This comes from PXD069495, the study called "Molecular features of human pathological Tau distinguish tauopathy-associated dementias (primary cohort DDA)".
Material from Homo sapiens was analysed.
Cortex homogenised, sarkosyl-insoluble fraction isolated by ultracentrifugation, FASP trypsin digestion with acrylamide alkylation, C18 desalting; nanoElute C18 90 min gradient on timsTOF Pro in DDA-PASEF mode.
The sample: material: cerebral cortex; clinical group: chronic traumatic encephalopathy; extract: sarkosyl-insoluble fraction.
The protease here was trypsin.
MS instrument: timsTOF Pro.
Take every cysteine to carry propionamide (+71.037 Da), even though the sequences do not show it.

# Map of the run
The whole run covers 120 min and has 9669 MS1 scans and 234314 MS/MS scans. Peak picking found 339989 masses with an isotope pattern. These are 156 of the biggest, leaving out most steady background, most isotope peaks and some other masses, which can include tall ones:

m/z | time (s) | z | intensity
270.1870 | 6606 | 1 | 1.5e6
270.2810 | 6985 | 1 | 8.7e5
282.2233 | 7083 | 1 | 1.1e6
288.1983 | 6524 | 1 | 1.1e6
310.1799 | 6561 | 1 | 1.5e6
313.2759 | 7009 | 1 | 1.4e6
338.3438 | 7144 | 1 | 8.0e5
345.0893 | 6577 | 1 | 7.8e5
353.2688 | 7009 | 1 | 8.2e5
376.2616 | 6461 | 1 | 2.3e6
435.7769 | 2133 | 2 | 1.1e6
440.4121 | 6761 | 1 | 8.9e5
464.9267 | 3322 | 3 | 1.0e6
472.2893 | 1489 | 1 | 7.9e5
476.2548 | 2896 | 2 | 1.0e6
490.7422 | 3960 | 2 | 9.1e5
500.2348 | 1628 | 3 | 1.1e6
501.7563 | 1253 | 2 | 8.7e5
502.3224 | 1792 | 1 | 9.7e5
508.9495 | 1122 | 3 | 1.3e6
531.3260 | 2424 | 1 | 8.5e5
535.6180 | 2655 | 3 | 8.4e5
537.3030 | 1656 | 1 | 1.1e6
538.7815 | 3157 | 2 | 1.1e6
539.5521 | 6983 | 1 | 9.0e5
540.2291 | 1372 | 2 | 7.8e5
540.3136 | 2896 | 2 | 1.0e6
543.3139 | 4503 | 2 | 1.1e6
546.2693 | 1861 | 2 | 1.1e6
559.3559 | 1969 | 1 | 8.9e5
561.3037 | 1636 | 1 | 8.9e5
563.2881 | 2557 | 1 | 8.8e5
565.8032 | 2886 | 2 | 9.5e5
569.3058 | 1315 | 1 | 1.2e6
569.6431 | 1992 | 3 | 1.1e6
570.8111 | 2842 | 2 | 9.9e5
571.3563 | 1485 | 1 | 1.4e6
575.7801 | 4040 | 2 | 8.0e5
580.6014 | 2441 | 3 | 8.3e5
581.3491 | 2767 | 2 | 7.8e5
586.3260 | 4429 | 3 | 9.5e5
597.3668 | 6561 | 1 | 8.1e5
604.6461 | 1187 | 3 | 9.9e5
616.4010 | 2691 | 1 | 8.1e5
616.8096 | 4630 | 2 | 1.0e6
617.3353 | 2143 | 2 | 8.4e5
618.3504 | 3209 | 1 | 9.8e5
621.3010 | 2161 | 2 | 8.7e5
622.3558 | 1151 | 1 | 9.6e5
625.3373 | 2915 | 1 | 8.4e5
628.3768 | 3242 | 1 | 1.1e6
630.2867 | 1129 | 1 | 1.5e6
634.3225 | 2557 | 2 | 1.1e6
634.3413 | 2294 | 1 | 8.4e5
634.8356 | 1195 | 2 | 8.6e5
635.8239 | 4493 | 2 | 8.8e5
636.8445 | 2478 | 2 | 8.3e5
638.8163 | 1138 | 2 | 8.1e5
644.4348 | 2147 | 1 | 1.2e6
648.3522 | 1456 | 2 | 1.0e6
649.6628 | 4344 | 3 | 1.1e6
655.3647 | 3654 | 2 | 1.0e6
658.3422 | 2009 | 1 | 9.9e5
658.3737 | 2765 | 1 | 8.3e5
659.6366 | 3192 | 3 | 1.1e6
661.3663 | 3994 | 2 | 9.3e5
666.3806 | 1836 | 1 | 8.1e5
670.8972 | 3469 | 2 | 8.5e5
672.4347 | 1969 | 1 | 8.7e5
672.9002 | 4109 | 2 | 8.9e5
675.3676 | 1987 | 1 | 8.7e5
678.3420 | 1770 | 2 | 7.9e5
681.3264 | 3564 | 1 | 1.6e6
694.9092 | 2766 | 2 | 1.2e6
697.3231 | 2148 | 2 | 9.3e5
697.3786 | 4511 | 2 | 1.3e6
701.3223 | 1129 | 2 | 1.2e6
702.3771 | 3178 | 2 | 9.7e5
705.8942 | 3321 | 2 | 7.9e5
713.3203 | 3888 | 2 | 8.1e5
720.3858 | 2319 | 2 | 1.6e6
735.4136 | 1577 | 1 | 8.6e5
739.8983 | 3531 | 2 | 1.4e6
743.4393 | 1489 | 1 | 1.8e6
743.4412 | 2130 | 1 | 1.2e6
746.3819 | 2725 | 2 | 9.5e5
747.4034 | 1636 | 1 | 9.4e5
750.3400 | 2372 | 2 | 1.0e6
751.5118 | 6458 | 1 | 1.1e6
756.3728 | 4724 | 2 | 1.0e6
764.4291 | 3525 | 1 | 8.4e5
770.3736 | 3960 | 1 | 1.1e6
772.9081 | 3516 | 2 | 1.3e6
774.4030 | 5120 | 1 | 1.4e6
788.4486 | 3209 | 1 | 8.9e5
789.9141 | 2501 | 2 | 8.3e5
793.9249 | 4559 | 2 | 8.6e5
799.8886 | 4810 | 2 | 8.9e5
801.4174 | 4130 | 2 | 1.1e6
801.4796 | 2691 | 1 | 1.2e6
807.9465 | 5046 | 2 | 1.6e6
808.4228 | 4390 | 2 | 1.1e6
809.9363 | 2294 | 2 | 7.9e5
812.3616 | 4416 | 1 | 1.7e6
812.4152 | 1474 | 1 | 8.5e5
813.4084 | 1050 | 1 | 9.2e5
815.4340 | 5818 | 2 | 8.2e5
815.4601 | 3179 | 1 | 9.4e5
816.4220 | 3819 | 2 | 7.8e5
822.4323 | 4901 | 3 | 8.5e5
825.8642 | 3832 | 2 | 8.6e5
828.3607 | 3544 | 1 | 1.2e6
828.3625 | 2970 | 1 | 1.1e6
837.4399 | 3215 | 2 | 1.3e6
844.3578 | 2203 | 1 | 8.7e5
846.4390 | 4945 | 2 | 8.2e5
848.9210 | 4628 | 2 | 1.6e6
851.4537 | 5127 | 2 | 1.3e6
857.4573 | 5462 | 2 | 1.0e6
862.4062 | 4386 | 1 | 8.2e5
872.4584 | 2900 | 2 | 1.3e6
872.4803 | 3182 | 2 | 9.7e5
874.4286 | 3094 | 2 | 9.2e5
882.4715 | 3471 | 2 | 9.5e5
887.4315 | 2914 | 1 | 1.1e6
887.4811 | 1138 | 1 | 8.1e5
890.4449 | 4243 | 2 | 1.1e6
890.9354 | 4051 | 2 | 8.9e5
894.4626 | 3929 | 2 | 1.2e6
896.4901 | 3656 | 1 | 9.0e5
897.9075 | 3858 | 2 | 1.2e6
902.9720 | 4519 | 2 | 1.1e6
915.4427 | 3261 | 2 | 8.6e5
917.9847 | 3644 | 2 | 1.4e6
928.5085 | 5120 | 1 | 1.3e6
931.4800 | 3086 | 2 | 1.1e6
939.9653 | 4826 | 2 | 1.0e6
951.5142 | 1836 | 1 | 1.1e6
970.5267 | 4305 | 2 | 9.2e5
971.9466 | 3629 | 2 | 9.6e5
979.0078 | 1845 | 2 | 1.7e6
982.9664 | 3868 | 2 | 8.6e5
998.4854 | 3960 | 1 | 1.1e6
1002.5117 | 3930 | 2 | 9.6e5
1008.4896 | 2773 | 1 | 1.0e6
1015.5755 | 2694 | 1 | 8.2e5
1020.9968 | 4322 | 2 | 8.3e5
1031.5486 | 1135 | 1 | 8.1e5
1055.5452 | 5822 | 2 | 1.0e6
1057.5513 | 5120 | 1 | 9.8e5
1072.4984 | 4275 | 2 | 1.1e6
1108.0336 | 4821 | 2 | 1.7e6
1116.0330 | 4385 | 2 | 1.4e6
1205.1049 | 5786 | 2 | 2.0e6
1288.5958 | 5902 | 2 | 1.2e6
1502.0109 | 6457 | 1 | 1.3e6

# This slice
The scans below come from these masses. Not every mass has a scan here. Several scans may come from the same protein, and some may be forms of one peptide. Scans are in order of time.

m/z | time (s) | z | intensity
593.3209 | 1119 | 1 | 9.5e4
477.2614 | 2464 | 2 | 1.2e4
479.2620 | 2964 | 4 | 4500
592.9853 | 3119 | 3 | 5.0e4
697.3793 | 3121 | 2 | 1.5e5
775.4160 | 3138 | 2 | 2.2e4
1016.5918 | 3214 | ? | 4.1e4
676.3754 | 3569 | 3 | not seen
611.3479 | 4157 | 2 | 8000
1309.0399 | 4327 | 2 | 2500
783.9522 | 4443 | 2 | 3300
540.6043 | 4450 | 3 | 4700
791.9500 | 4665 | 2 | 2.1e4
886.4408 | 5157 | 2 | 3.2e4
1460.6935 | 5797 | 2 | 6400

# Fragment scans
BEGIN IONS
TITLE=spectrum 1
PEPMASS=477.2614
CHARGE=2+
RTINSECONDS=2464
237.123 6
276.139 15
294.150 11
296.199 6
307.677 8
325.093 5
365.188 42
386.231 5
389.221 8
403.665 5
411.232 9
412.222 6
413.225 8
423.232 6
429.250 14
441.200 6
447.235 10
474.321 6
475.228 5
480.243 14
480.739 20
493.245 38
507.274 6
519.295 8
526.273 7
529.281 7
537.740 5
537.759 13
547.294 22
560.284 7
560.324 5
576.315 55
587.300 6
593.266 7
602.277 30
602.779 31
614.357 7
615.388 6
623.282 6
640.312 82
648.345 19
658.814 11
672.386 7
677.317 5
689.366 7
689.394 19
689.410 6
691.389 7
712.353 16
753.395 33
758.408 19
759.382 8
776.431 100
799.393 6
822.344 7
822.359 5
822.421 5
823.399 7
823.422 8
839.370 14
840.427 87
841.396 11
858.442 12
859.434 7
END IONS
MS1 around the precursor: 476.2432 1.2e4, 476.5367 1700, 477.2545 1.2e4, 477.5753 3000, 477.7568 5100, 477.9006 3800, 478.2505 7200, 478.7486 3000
Assigned peaks: 776.431 (y7-CH4SO) | 840.427 (y7) | 640.312 (y5) | 576.315 (y5-CH4SO) | 365.188 (y3) | 493.245 (y4) | 753.395 (y6) | 689.394 (y6-CH4SO) | 276.139 (y2-H2O) | 294.150 (y2) | 389.221 (LFQ internal) | 823.399 (y7-NH3) | 296.199 (b3-H2O) | 623.282 (y5-NH3) | 822.421 (y7-H2O)
Peptide call: ISLFQAM[Oxidation]K
Match confidence: near certain, 99%
Not ruled out: -

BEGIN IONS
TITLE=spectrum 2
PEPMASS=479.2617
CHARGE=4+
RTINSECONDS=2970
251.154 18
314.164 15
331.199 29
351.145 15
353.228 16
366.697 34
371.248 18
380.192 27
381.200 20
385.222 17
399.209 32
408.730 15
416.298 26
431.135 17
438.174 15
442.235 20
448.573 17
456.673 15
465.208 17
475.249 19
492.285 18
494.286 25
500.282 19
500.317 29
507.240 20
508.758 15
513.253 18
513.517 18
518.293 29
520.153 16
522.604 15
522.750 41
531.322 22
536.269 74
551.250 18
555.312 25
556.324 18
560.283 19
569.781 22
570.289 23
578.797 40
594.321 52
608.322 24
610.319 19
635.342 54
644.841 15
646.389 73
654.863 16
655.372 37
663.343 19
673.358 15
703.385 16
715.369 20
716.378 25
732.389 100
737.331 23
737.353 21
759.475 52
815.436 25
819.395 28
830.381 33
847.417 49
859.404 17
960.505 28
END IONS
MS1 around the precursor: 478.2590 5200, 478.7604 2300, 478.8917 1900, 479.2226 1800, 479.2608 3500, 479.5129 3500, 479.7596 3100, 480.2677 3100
Assigned peaks: 732.389 (y6) | 536.269 (y4) | 635.342 (y5) | 594.321 (y11^2+) | 847.417 (y7) | 366.697 (y6^2+) | 830.381 (y7-NH3) | 399.209 (y3) | 960.505 (y8) | 555.312 (b5) | 381.200 (y3-H2O) | 715.369 (y6-NH3) | 442.235 (b4) | 644.841 (y12^2+)
Peptide call: LEAQIATGGIIDPVHSHR
Match confidence: near certain, 99%
Not ruled out: -

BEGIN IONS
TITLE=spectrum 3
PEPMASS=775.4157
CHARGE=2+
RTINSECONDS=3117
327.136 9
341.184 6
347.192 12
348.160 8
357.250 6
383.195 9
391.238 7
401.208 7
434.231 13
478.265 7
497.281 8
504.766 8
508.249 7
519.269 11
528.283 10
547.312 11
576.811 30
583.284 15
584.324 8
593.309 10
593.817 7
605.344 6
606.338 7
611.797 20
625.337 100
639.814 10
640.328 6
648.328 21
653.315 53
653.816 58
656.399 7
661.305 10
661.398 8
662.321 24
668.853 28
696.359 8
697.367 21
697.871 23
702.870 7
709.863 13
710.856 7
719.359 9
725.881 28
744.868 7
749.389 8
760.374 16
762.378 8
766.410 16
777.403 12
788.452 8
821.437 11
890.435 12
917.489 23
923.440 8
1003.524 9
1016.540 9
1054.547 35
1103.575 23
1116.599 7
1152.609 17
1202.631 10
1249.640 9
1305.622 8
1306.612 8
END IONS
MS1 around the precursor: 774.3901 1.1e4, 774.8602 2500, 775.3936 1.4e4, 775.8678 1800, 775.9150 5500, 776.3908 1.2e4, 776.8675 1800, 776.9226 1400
Assigned peaks: 1054.547 (y9) | 725.881 (y13^2+) | 697.871 (y12^2+ iso1) | 917.489 (y8) | 697.367 (y12^2+) | 766.410 (prec-H2O^2+) | 434.231 (y4) | 347.192 (y3) | 890.435 (b8) | 519.269 (y9-NH3^2+) | 547.312 (y5) | 593.309 (b11-H2O^2+) | 383.195 (b4) | 1003.524 (b9) | 762.378 (b7) | 788.452 (y7) | 584.324 (y10^2+) | 1116.599 (b10) | 478.265 (b5-H2O) | 593.817 (b11-NH3^2+) | 508.249 (LHEQ internal) | 640.328 (y11-NH3^2+)
Peptide call: VGPELHEQLLSAEK
Match confidence: near certain, 99%
Not ruled out: -

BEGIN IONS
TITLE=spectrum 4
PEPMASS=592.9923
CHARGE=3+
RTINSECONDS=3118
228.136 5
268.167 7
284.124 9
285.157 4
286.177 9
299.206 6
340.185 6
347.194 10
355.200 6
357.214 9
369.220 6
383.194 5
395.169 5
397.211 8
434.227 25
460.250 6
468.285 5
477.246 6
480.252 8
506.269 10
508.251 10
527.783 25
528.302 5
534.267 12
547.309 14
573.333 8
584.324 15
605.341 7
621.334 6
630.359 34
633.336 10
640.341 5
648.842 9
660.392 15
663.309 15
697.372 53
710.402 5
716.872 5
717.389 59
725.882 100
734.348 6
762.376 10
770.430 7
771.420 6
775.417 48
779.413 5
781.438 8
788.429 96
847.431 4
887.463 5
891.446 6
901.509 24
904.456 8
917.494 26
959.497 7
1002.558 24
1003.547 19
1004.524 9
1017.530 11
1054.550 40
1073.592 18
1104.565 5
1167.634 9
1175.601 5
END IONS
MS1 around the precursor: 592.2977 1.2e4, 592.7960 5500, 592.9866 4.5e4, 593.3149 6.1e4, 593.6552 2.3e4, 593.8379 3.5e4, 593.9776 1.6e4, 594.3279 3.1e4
Against scan 3, the neutral mass is about 227.14 Da heavier. The peaks in common include scan 3's y3, y4, y5, y8, y9, y10^2+, y12^2+ and y13^2+.
Assigned peaks: 725.882 (y13^2+) | 697.372 (y12^2+) | 775.417 (y14^2+) | 1054.550 (y9) | 917.494 (y8) | 434.227 (y4) | 527.783 (y9^2+) | 584.324 (y10^2+) | 660.392 (y6) | 547.309 (y5) | 347.194 (y3) | 508.251 (LHEQ internal) | 284.124 (GPE internal) | 648.842 (y11^2+) | 1167.634 (y10) | 397.211 (GPEL internal) | 770.430 (y7-H2O) | 477.246 (PELH internal) | 734.348 (PELHEQ internal) | 340.185 (PEL internal) | 771.420 (y7-NH3) | 228.136 (b3) | 640.341 (y11-NH3^2+) | 383.194 (VGPE internal) | 716.872 (y13-H2O^2+) | 395.169 (HEQ internal)
Peptide call: AGVVGPELHEQLLSAEK
Match confidence: near certain, 99%
Not ruled out: -
Likely interfering peptide: IATLASGLEVGR, 2+, precursor 593.84. Ions: 286.177 (b3) | 460.250 (y4) | 573.333 (y5) | 630.359 (y6) | 717.389 (y7) | 788.429 (y8) | 901.509 (y9) | 1002.558 (y10) | 1073.592 (y11)

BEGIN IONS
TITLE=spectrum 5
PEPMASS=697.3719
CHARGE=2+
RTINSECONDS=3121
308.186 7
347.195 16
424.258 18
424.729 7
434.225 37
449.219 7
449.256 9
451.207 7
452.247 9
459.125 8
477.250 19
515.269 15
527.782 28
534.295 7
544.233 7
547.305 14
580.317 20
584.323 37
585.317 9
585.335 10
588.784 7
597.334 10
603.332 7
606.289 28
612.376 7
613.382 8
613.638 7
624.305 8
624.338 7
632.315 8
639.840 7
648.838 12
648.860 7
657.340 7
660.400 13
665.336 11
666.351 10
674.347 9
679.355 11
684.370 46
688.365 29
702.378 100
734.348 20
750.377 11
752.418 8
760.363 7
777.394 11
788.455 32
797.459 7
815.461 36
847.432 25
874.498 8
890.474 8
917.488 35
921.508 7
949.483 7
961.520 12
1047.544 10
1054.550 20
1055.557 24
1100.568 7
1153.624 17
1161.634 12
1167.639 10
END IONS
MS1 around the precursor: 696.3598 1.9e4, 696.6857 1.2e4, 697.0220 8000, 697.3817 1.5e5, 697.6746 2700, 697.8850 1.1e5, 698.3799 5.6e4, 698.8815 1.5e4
Relative to scan 3, this peptide measures about 156.09 Da lighter. The peaks in common include scan 3's y3, y4, y5, y7, y8, y9 and y10^2+. Moved by the same mass: that scan's b7 to 606.289 (b5 here), b8 to 734.348 (b6 here), b9 to 847.432 (b7 here).
Assigned peaks: 434.225 (y4) | 584.323 (y10^2+) | 917.488 (y8) | 788.455 (y7) | 688.365 (prec-H2O^2+) | 527.782 (y9^2+) | 606.289 (b5) | 847.432 (b7) | 1055.557 (y9 iso1) | 1054.550 (y9) | 734.348 (b6) | 477.250 (b4) | 347.195 (y3) | 515.269 (b9-H2O^2+) | 547.305 (y5) | 660.400 (y6) | 648.838 (y11^2+) | 1167.639 (y10) | 1047.544 (b9) | 624.305 (b11^2+) | 1100.568 (b10-H2O) | 639.840 (y11-H2O^2+)
Peptide call: PELHEQLLSAEK
Match confidence: near certain, 99%
Not ruled out: -

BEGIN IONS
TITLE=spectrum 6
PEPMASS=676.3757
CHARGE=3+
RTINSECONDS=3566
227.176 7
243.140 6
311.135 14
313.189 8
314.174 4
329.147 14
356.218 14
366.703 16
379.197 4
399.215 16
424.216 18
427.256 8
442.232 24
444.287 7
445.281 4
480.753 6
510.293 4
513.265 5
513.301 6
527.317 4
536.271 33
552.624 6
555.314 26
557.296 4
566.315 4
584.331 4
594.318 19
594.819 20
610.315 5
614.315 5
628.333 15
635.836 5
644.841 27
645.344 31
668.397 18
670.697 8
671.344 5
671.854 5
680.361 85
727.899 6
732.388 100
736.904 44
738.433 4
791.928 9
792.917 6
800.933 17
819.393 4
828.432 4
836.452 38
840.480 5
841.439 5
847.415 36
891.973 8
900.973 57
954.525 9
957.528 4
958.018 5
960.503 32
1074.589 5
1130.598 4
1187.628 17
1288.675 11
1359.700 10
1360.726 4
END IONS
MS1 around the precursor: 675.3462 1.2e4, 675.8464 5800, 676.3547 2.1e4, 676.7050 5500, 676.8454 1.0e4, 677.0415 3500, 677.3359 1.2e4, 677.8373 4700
Compared with scan 2, this peptide measures about 113.09 Da heavier. The peaks in common include that scan's y3, y4, y6, y6^2+, y7, y8, y11^2+ and y12^2+. Shifted by that mass: scan 2's b4 to 555.314 (b5 here), b5 to 668.397 (b6 here).
Assigned peaks: 732.388 (y6) | 680.361 (y13^2+) | 900.973 (y17^2+) | 736.904 (y14^2+) | 836.452 (y16^2+) | 847.415 (y7) | 536.271 (y4) | 960.503 (y8) | 645.344 (y12^2+ iso1) | 644.841 (y12^2+) | 555.314 (b5) | 442.232 (LEAQ internal) | 594.819 (y11^2+ iso1) | 594.318 (y11^2+) | 668.397 (b6) | 424.216 (y7^2+) | 800.933 (y15^2+) | 1187.628 (y11) | 366.703 (y6^2+) | 399.215 (y3) | 356.218 (b3) | 311.135 (EAQ-H2O internal) | 329.147 (EAQ internal) | 1288.675 (y12) | 1359.700 (y13) | 954.525 (b10) | 791.928 (y15-H2O^2+) | 670.697 (prec-NH3^3+) | 313.189 (AQI internal) | 891.973 (y17-H2O^2+) | 427.256 (b4) | 227.176 (b2) | 727.899 (y14-H2O^2+) | 480.753 (y8^2+) | 671.854 (y13-NH3^2+) | 635.836 (y12-H2O^2+) | 840.480 (b8) | 527.317 (a5) | 314.174 (LEA internal) | 557.296 (y10-NH3^2+) | 1130.598 (y10)
Peptide call: LLEAQIATGGIIDPVHSHR
Match confidence: near certain, 99%
Not ruled out: -

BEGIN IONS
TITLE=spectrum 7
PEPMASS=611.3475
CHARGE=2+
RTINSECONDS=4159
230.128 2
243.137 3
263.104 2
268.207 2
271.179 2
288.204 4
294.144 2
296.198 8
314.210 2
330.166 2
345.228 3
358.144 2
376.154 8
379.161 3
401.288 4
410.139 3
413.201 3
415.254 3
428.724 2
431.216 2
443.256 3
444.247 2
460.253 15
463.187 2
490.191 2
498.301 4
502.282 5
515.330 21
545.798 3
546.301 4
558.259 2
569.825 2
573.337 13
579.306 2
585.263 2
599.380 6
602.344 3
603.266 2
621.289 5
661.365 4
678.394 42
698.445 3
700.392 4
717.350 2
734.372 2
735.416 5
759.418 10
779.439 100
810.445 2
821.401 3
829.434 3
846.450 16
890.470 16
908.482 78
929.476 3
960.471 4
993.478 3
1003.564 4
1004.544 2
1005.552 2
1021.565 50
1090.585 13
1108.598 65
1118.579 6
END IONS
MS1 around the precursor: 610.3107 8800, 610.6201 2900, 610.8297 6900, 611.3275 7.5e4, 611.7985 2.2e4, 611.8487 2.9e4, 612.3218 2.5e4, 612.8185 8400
Assigned peaks: 779.439 (y6) | 908.482 (y7) | 1108.598 (y9) | 1021.565 (y8) | 678.394 (y5) | 515.330 (y4) | 890.470 (y7-H2O) | 1090.585 (y9-H2O) | 296.198 (b3-H2O) | 502.282 (y8-H2O^2+) | 498.301 (y4-NH3) | 1003.564 (y8-H2O) | 546.301 (y9-NH3^2+) | 661.365 (y5-NH3) | 401.288 (y3) | 288.204 (y2) | 545.798 (y9-H2O^2+) | 602.344 (prec-H2O^2+) | 415.254 (a4) | 821.401 (b7) | 379.161 (TYN internal) | 443.256 (b4) | 431.216 (SLET internal) | 1005.552 (y8-NH3 iso1) | 314.210 (b3) | 1004.544 (y8-NH3) | 271.179 (y2-NH3) | 330.166 (SLE internal)
Peptide call: ISLETYNLLR
Match confidence: near certain, 99%
Not ruled out: -

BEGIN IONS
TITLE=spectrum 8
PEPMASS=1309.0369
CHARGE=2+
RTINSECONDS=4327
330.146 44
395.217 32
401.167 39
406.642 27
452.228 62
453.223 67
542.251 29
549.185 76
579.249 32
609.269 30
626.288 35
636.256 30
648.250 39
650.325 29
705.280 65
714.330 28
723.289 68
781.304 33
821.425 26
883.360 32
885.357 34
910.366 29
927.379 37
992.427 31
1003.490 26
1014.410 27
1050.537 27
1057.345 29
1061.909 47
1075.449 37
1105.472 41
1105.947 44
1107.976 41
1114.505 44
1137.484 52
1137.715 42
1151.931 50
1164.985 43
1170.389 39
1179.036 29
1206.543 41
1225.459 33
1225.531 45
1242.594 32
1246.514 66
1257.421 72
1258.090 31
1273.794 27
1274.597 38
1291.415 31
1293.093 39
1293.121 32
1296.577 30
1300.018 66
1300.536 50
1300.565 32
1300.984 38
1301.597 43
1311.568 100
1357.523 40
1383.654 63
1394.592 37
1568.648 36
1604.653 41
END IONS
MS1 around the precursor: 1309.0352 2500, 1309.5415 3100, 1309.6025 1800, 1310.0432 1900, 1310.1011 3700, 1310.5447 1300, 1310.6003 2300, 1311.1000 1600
Assigned peaks: 723.289 (b8) | 1300.018 (prec-H2O^2+) | 1246.514 (b13) | 705.280 (b8-H2O) | 452.228 (y4) | 1137.484 (y11) | 1300.536 (prec-NH3^2+) | 1105.947 (y22^2+) | 927.379 (b10) | 626.288 (y6) | 579.249 (b6) | 609.269 (y6-NH3) | 636.256 (b7) | 910.366 (y17-H2O^2+) | 1014.410 (b11)
Peptide call: GSFDATGSGFSMTFSSSSYSSSGYGR
Match confidence: very likely, 90%
Not ruled out: -

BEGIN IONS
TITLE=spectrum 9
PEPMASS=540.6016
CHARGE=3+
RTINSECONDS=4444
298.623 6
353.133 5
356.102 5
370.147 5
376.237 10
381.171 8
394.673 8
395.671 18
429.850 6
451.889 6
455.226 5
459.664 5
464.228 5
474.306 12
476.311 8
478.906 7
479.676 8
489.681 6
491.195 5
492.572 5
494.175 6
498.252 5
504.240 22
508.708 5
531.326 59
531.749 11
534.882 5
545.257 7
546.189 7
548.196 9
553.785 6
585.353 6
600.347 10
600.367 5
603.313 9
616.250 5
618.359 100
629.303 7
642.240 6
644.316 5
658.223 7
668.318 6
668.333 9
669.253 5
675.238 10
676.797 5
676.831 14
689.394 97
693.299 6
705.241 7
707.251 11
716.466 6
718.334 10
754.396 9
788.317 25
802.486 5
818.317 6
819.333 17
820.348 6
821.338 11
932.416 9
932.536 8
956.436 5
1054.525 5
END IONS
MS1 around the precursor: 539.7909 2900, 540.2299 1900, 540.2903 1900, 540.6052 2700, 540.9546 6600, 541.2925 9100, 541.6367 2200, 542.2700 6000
Assigned peaks: 618.359 (y6) | 689.394 (y7) | 531.326 (y5) | 676.831 (y13^2+) | 474.306 (y4) | 600.347 (y6-H2O) | 705.241 (b7) | 668.318 (y13-NH3^2+) | 818.317 (b8) | 802.486 (y8)
Peptide call: APVPASELLASGVLSR, carrying an iron(III) ion in place of three protons (+52.911 Da) at an undetermined site
Match confidence: toss-up, 40%
Not ruled out: -

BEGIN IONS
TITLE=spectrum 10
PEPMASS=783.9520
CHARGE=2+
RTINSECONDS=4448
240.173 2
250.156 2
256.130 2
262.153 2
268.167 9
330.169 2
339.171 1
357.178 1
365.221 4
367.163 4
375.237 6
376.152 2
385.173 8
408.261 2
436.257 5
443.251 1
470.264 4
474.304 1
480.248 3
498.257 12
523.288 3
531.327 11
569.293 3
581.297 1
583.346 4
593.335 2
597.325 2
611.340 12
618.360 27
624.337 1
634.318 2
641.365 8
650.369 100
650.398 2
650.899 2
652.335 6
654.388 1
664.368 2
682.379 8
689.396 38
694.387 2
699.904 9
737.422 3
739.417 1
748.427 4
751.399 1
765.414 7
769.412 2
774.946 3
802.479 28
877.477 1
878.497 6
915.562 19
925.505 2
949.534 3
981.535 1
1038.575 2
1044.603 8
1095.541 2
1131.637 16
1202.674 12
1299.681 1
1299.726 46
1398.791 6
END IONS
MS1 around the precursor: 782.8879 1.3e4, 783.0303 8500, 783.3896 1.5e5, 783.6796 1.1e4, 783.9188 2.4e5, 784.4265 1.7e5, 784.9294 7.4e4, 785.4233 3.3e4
Assigned peaks: 650.369 (y13^2+) | 1299.726 (y13) | 689.396 (y7) | 802.479 (y8) | 618.360 (y6) | 915.562 (y9) | 1131.637 (y11) | 498.257 (PASEL internal) | 611.340 (PASELL internal) | 1202.674 (y12) | 531.327 (y5) | 699.904 (y14^2+) | 268.167 (b3) | 1044.603 (y10) | 641.365 (y13-H2O^2+) | 385.173 (PASE internal) | 765.414 (b8) | 1398.791 (y14) | 375.237 (y3) | 652.335 (b7) | 878.497 (b9) | 436.257 (b5) | 748.427 (y15^2+) | 365.221 (b4) | 774.946 (prec-H2O^2+) | 949.534 (b10) | 523.288 (b6) | 737.422 (a8) | 408.261 (a5) | 262.153 (y2) | 256.130 (PAS internal) | 634.318 (b7-H2O) | 240.173 (a3) | 330.169 (SEL internal) | 593.335 (y12-NH3^2+) | 250.156 (b3-H2O) | 474.304 (y4) | 443.251 (SELL internal) | 624.337 (a7) | 581.297 (PVPASE internal) | 739.417 (y15-H2O^2+)
Peptide call: APVPASELLASGVLSR
Match confidence: near certain, 99%
Not ruled out: -

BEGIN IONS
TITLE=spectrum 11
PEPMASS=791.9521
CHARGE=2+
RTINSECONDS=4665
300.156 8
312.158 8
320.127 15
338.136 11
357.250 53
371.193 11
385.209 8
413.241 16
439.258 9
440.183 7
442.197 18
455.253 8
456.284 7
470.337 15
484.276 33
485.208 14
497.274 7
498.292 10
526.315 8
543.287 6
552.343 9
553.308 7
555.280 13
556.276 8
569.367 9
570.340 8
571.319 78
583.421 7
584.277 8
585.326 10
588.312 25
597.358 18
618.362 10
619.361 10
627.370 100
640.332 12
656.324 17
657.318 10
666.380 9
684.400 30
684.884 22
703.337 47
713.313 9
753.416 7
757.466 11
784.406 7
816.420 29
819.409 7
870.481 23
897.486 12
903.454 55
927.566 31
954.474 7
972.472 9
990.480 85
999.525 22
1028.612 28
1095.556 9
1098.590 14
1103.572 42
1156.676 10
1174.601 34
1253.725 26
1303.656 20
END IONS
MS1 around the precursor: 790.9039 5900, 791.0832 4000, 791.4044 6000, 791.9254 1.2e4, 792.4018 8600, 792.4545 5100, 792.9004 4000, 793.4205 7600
Assigned peaks: 627.370 (y11^2+) | 357.250 (y3) | 927.566 (y8) | 1028.612 (y9) | 1253.725 (y11) | 684.884 (y12^2+) | 442.197 (TDPQ internal) | 656.324 (b6) | 470.337 (y4) | 555.280 (b5) | 757.466 (y6) | 1156.676 (y10) | 618.362 (y11-H2O^2+) | 1095.556 (b10-H2O) | 312.158 (b3-H2O) | 497.274 (PQTGL internal) | 583.421 (y5)
Peptide call: ITDPQTGLCLLPLK
Match confidence: near certain, 99%
Not ruled out: -

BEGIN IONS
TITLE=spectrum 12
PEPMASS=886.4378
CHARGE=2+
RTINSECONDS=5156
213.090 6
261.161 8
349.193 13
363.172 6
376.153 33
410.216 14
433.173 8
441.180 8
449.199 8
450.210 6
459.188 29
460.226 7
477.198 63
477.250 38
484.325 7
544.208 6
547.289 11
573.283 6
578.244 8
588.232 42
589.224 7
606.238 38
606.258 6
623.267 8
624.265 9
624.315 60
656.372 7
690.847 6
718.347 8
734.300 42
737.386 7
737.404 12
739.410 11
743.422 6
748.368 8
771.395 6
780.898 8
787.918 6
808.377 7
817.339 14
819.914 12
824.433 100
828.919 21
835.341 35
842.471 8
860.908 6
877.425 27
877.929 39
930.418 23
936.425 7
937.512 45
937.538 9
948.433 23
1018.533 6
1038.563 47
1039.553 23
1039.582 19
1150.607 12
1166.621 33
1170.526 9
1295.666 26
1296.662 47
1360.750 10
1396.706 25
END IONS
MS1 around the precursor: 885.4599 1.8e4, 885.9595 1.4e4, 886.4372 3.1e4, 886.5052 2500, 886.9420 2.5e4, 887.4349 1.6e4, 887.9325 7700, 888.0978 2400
Assigned peaks: 824.433 (y7) | 477.198 (b4) | 624.315 (y5) | 1038.563 (y9) | 937.512 (y8) | 734.300 (b6) | 588.232 (b5-H2O) | 877.929 (prec-NH3^2+) | 606.238 (b5) | 477.250 (y4) | 835.341 (b7) | 376.153 (b3) | 1166.621 (y10) | 459.188 (b4-H2O) | 877.425 (prec-H2O^2+) | 1295.666 (y11) | 1396.706 (y12) | 948.433 (b8) | 930.418 (b8-H2O) | 828.919 (y14^2+) | 817.339 (b7-H2O) | 349.193 (y3) | 737.404 (y6) | 819.914 (y14-H2O^2+) | 578.244 (a5) | 261.161 (LF internal) | 460.226 (y4-NH3) | 213.090 (b2) | 771.395 (y13-H2O^2+)
Peptide call: DPYTEQTISLFQAMK
Match confidence: near certain, 99%
Not ruled out: -

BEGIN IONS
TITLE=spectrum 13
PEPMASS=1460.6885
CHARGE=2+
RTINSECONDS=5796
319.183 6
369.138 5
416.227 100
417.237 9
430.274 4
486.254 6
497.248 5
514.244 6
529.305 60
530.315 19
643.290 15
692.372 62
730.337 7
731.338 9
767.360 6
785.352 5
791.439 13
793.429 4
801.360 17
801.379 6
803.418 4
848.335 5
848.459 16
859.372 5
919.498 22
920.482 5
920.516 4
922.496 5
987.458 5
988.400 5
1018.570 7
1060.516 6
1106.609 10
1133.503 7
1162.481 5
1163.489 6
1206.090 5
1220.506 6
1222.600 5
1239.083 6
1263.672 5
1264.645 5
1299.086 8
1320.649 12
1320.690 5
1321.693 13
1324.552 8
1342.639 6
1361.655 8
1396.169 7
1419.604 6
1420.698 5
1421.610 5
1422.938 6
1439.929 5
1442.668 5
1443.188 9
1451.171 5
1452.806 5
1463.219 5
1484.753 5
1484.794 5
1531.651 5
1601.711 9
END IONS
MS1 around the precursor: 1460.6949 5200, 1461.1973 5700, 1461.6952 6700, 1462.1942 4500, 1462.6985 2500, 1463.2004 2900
Assigned peaks: 416.227 (y4) | 692.372 (y6) | 529.305 (y5) | 919.498 (y9) | 801.360 (b8) | 848.459 (y8) | 643.290 (b6) | 791.439 (y7) | 1324.552 (b11) | 1018.570 (y10) | 730.337 (b7) | 1396.169 (y26^2+) | 1060.516 (y19^2+) | 1419.604 (b12-H2O) | 486.254 (a5) | 514.244 (b5) | 1320.690 (y14) | 1263.672 (y13)
Peptide call: EALEAESAWCYLYGTGSVAGVYLPGSR
Match confidence: near certain, 99%
Not ruled out: -

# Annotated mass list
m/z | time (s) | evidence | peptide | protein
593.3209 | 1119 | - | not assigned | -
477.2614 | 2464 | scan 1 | ISLFQAM[Oxidation]K | PLEC
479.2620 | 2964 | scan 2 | LEAQIATGGIIDPVHSHR | PLEC (or a close relative)
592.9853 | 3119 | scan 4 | AGVVGPELHEQLLSAEK | PLEC
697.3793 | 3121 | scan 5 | PELHEQLLSAEK | PLEC
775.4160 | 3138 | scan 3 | VGPELHEQLLSAEK | PLEC
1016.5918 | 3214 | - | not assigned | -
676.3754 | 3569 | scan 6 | LLEAQIATGGIIDPVHSHR | PLEC (or a close relative)
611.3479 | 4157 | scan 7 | ISLETYNLLR | PLEC
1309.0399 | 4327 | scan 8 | GSFDATGSGFSMTFSSSSYSSSGYGR | PLEC
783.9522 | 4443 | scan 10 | APVPASELLASGVLSR | PLEC
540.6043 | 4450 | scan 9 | APVPASELLASGVLSR + an iron(III) ion in place of three protons (+52.911 Da) (site open) (only a guess) | PLEC, if the peptide is right
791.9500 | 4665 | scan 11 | ITDPQTGLCLLPLK | PLEC
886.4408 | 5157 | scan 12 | DPYTEQTISLFQAMK | PLEC
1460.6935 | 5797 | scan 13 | EALEAESAWCYLYGTGSVAGVYLPGSR | PLEC

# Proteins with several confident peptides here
- Scans 1, 2, 3, 4, 5, 6, 7, 8, 10, 11, 12 and 13: 12 peptides of Plectin (PLEC, Q15149). These scans cover residues 3447-3462, 3552-3568, 3601-3619, 3795-3804, 3812-3838, 3910-3924, 4246-4259 and 4641-4666 of its 4684 residues. 2 of the peptides could also come from a close relative. Scan 9 may belong here too.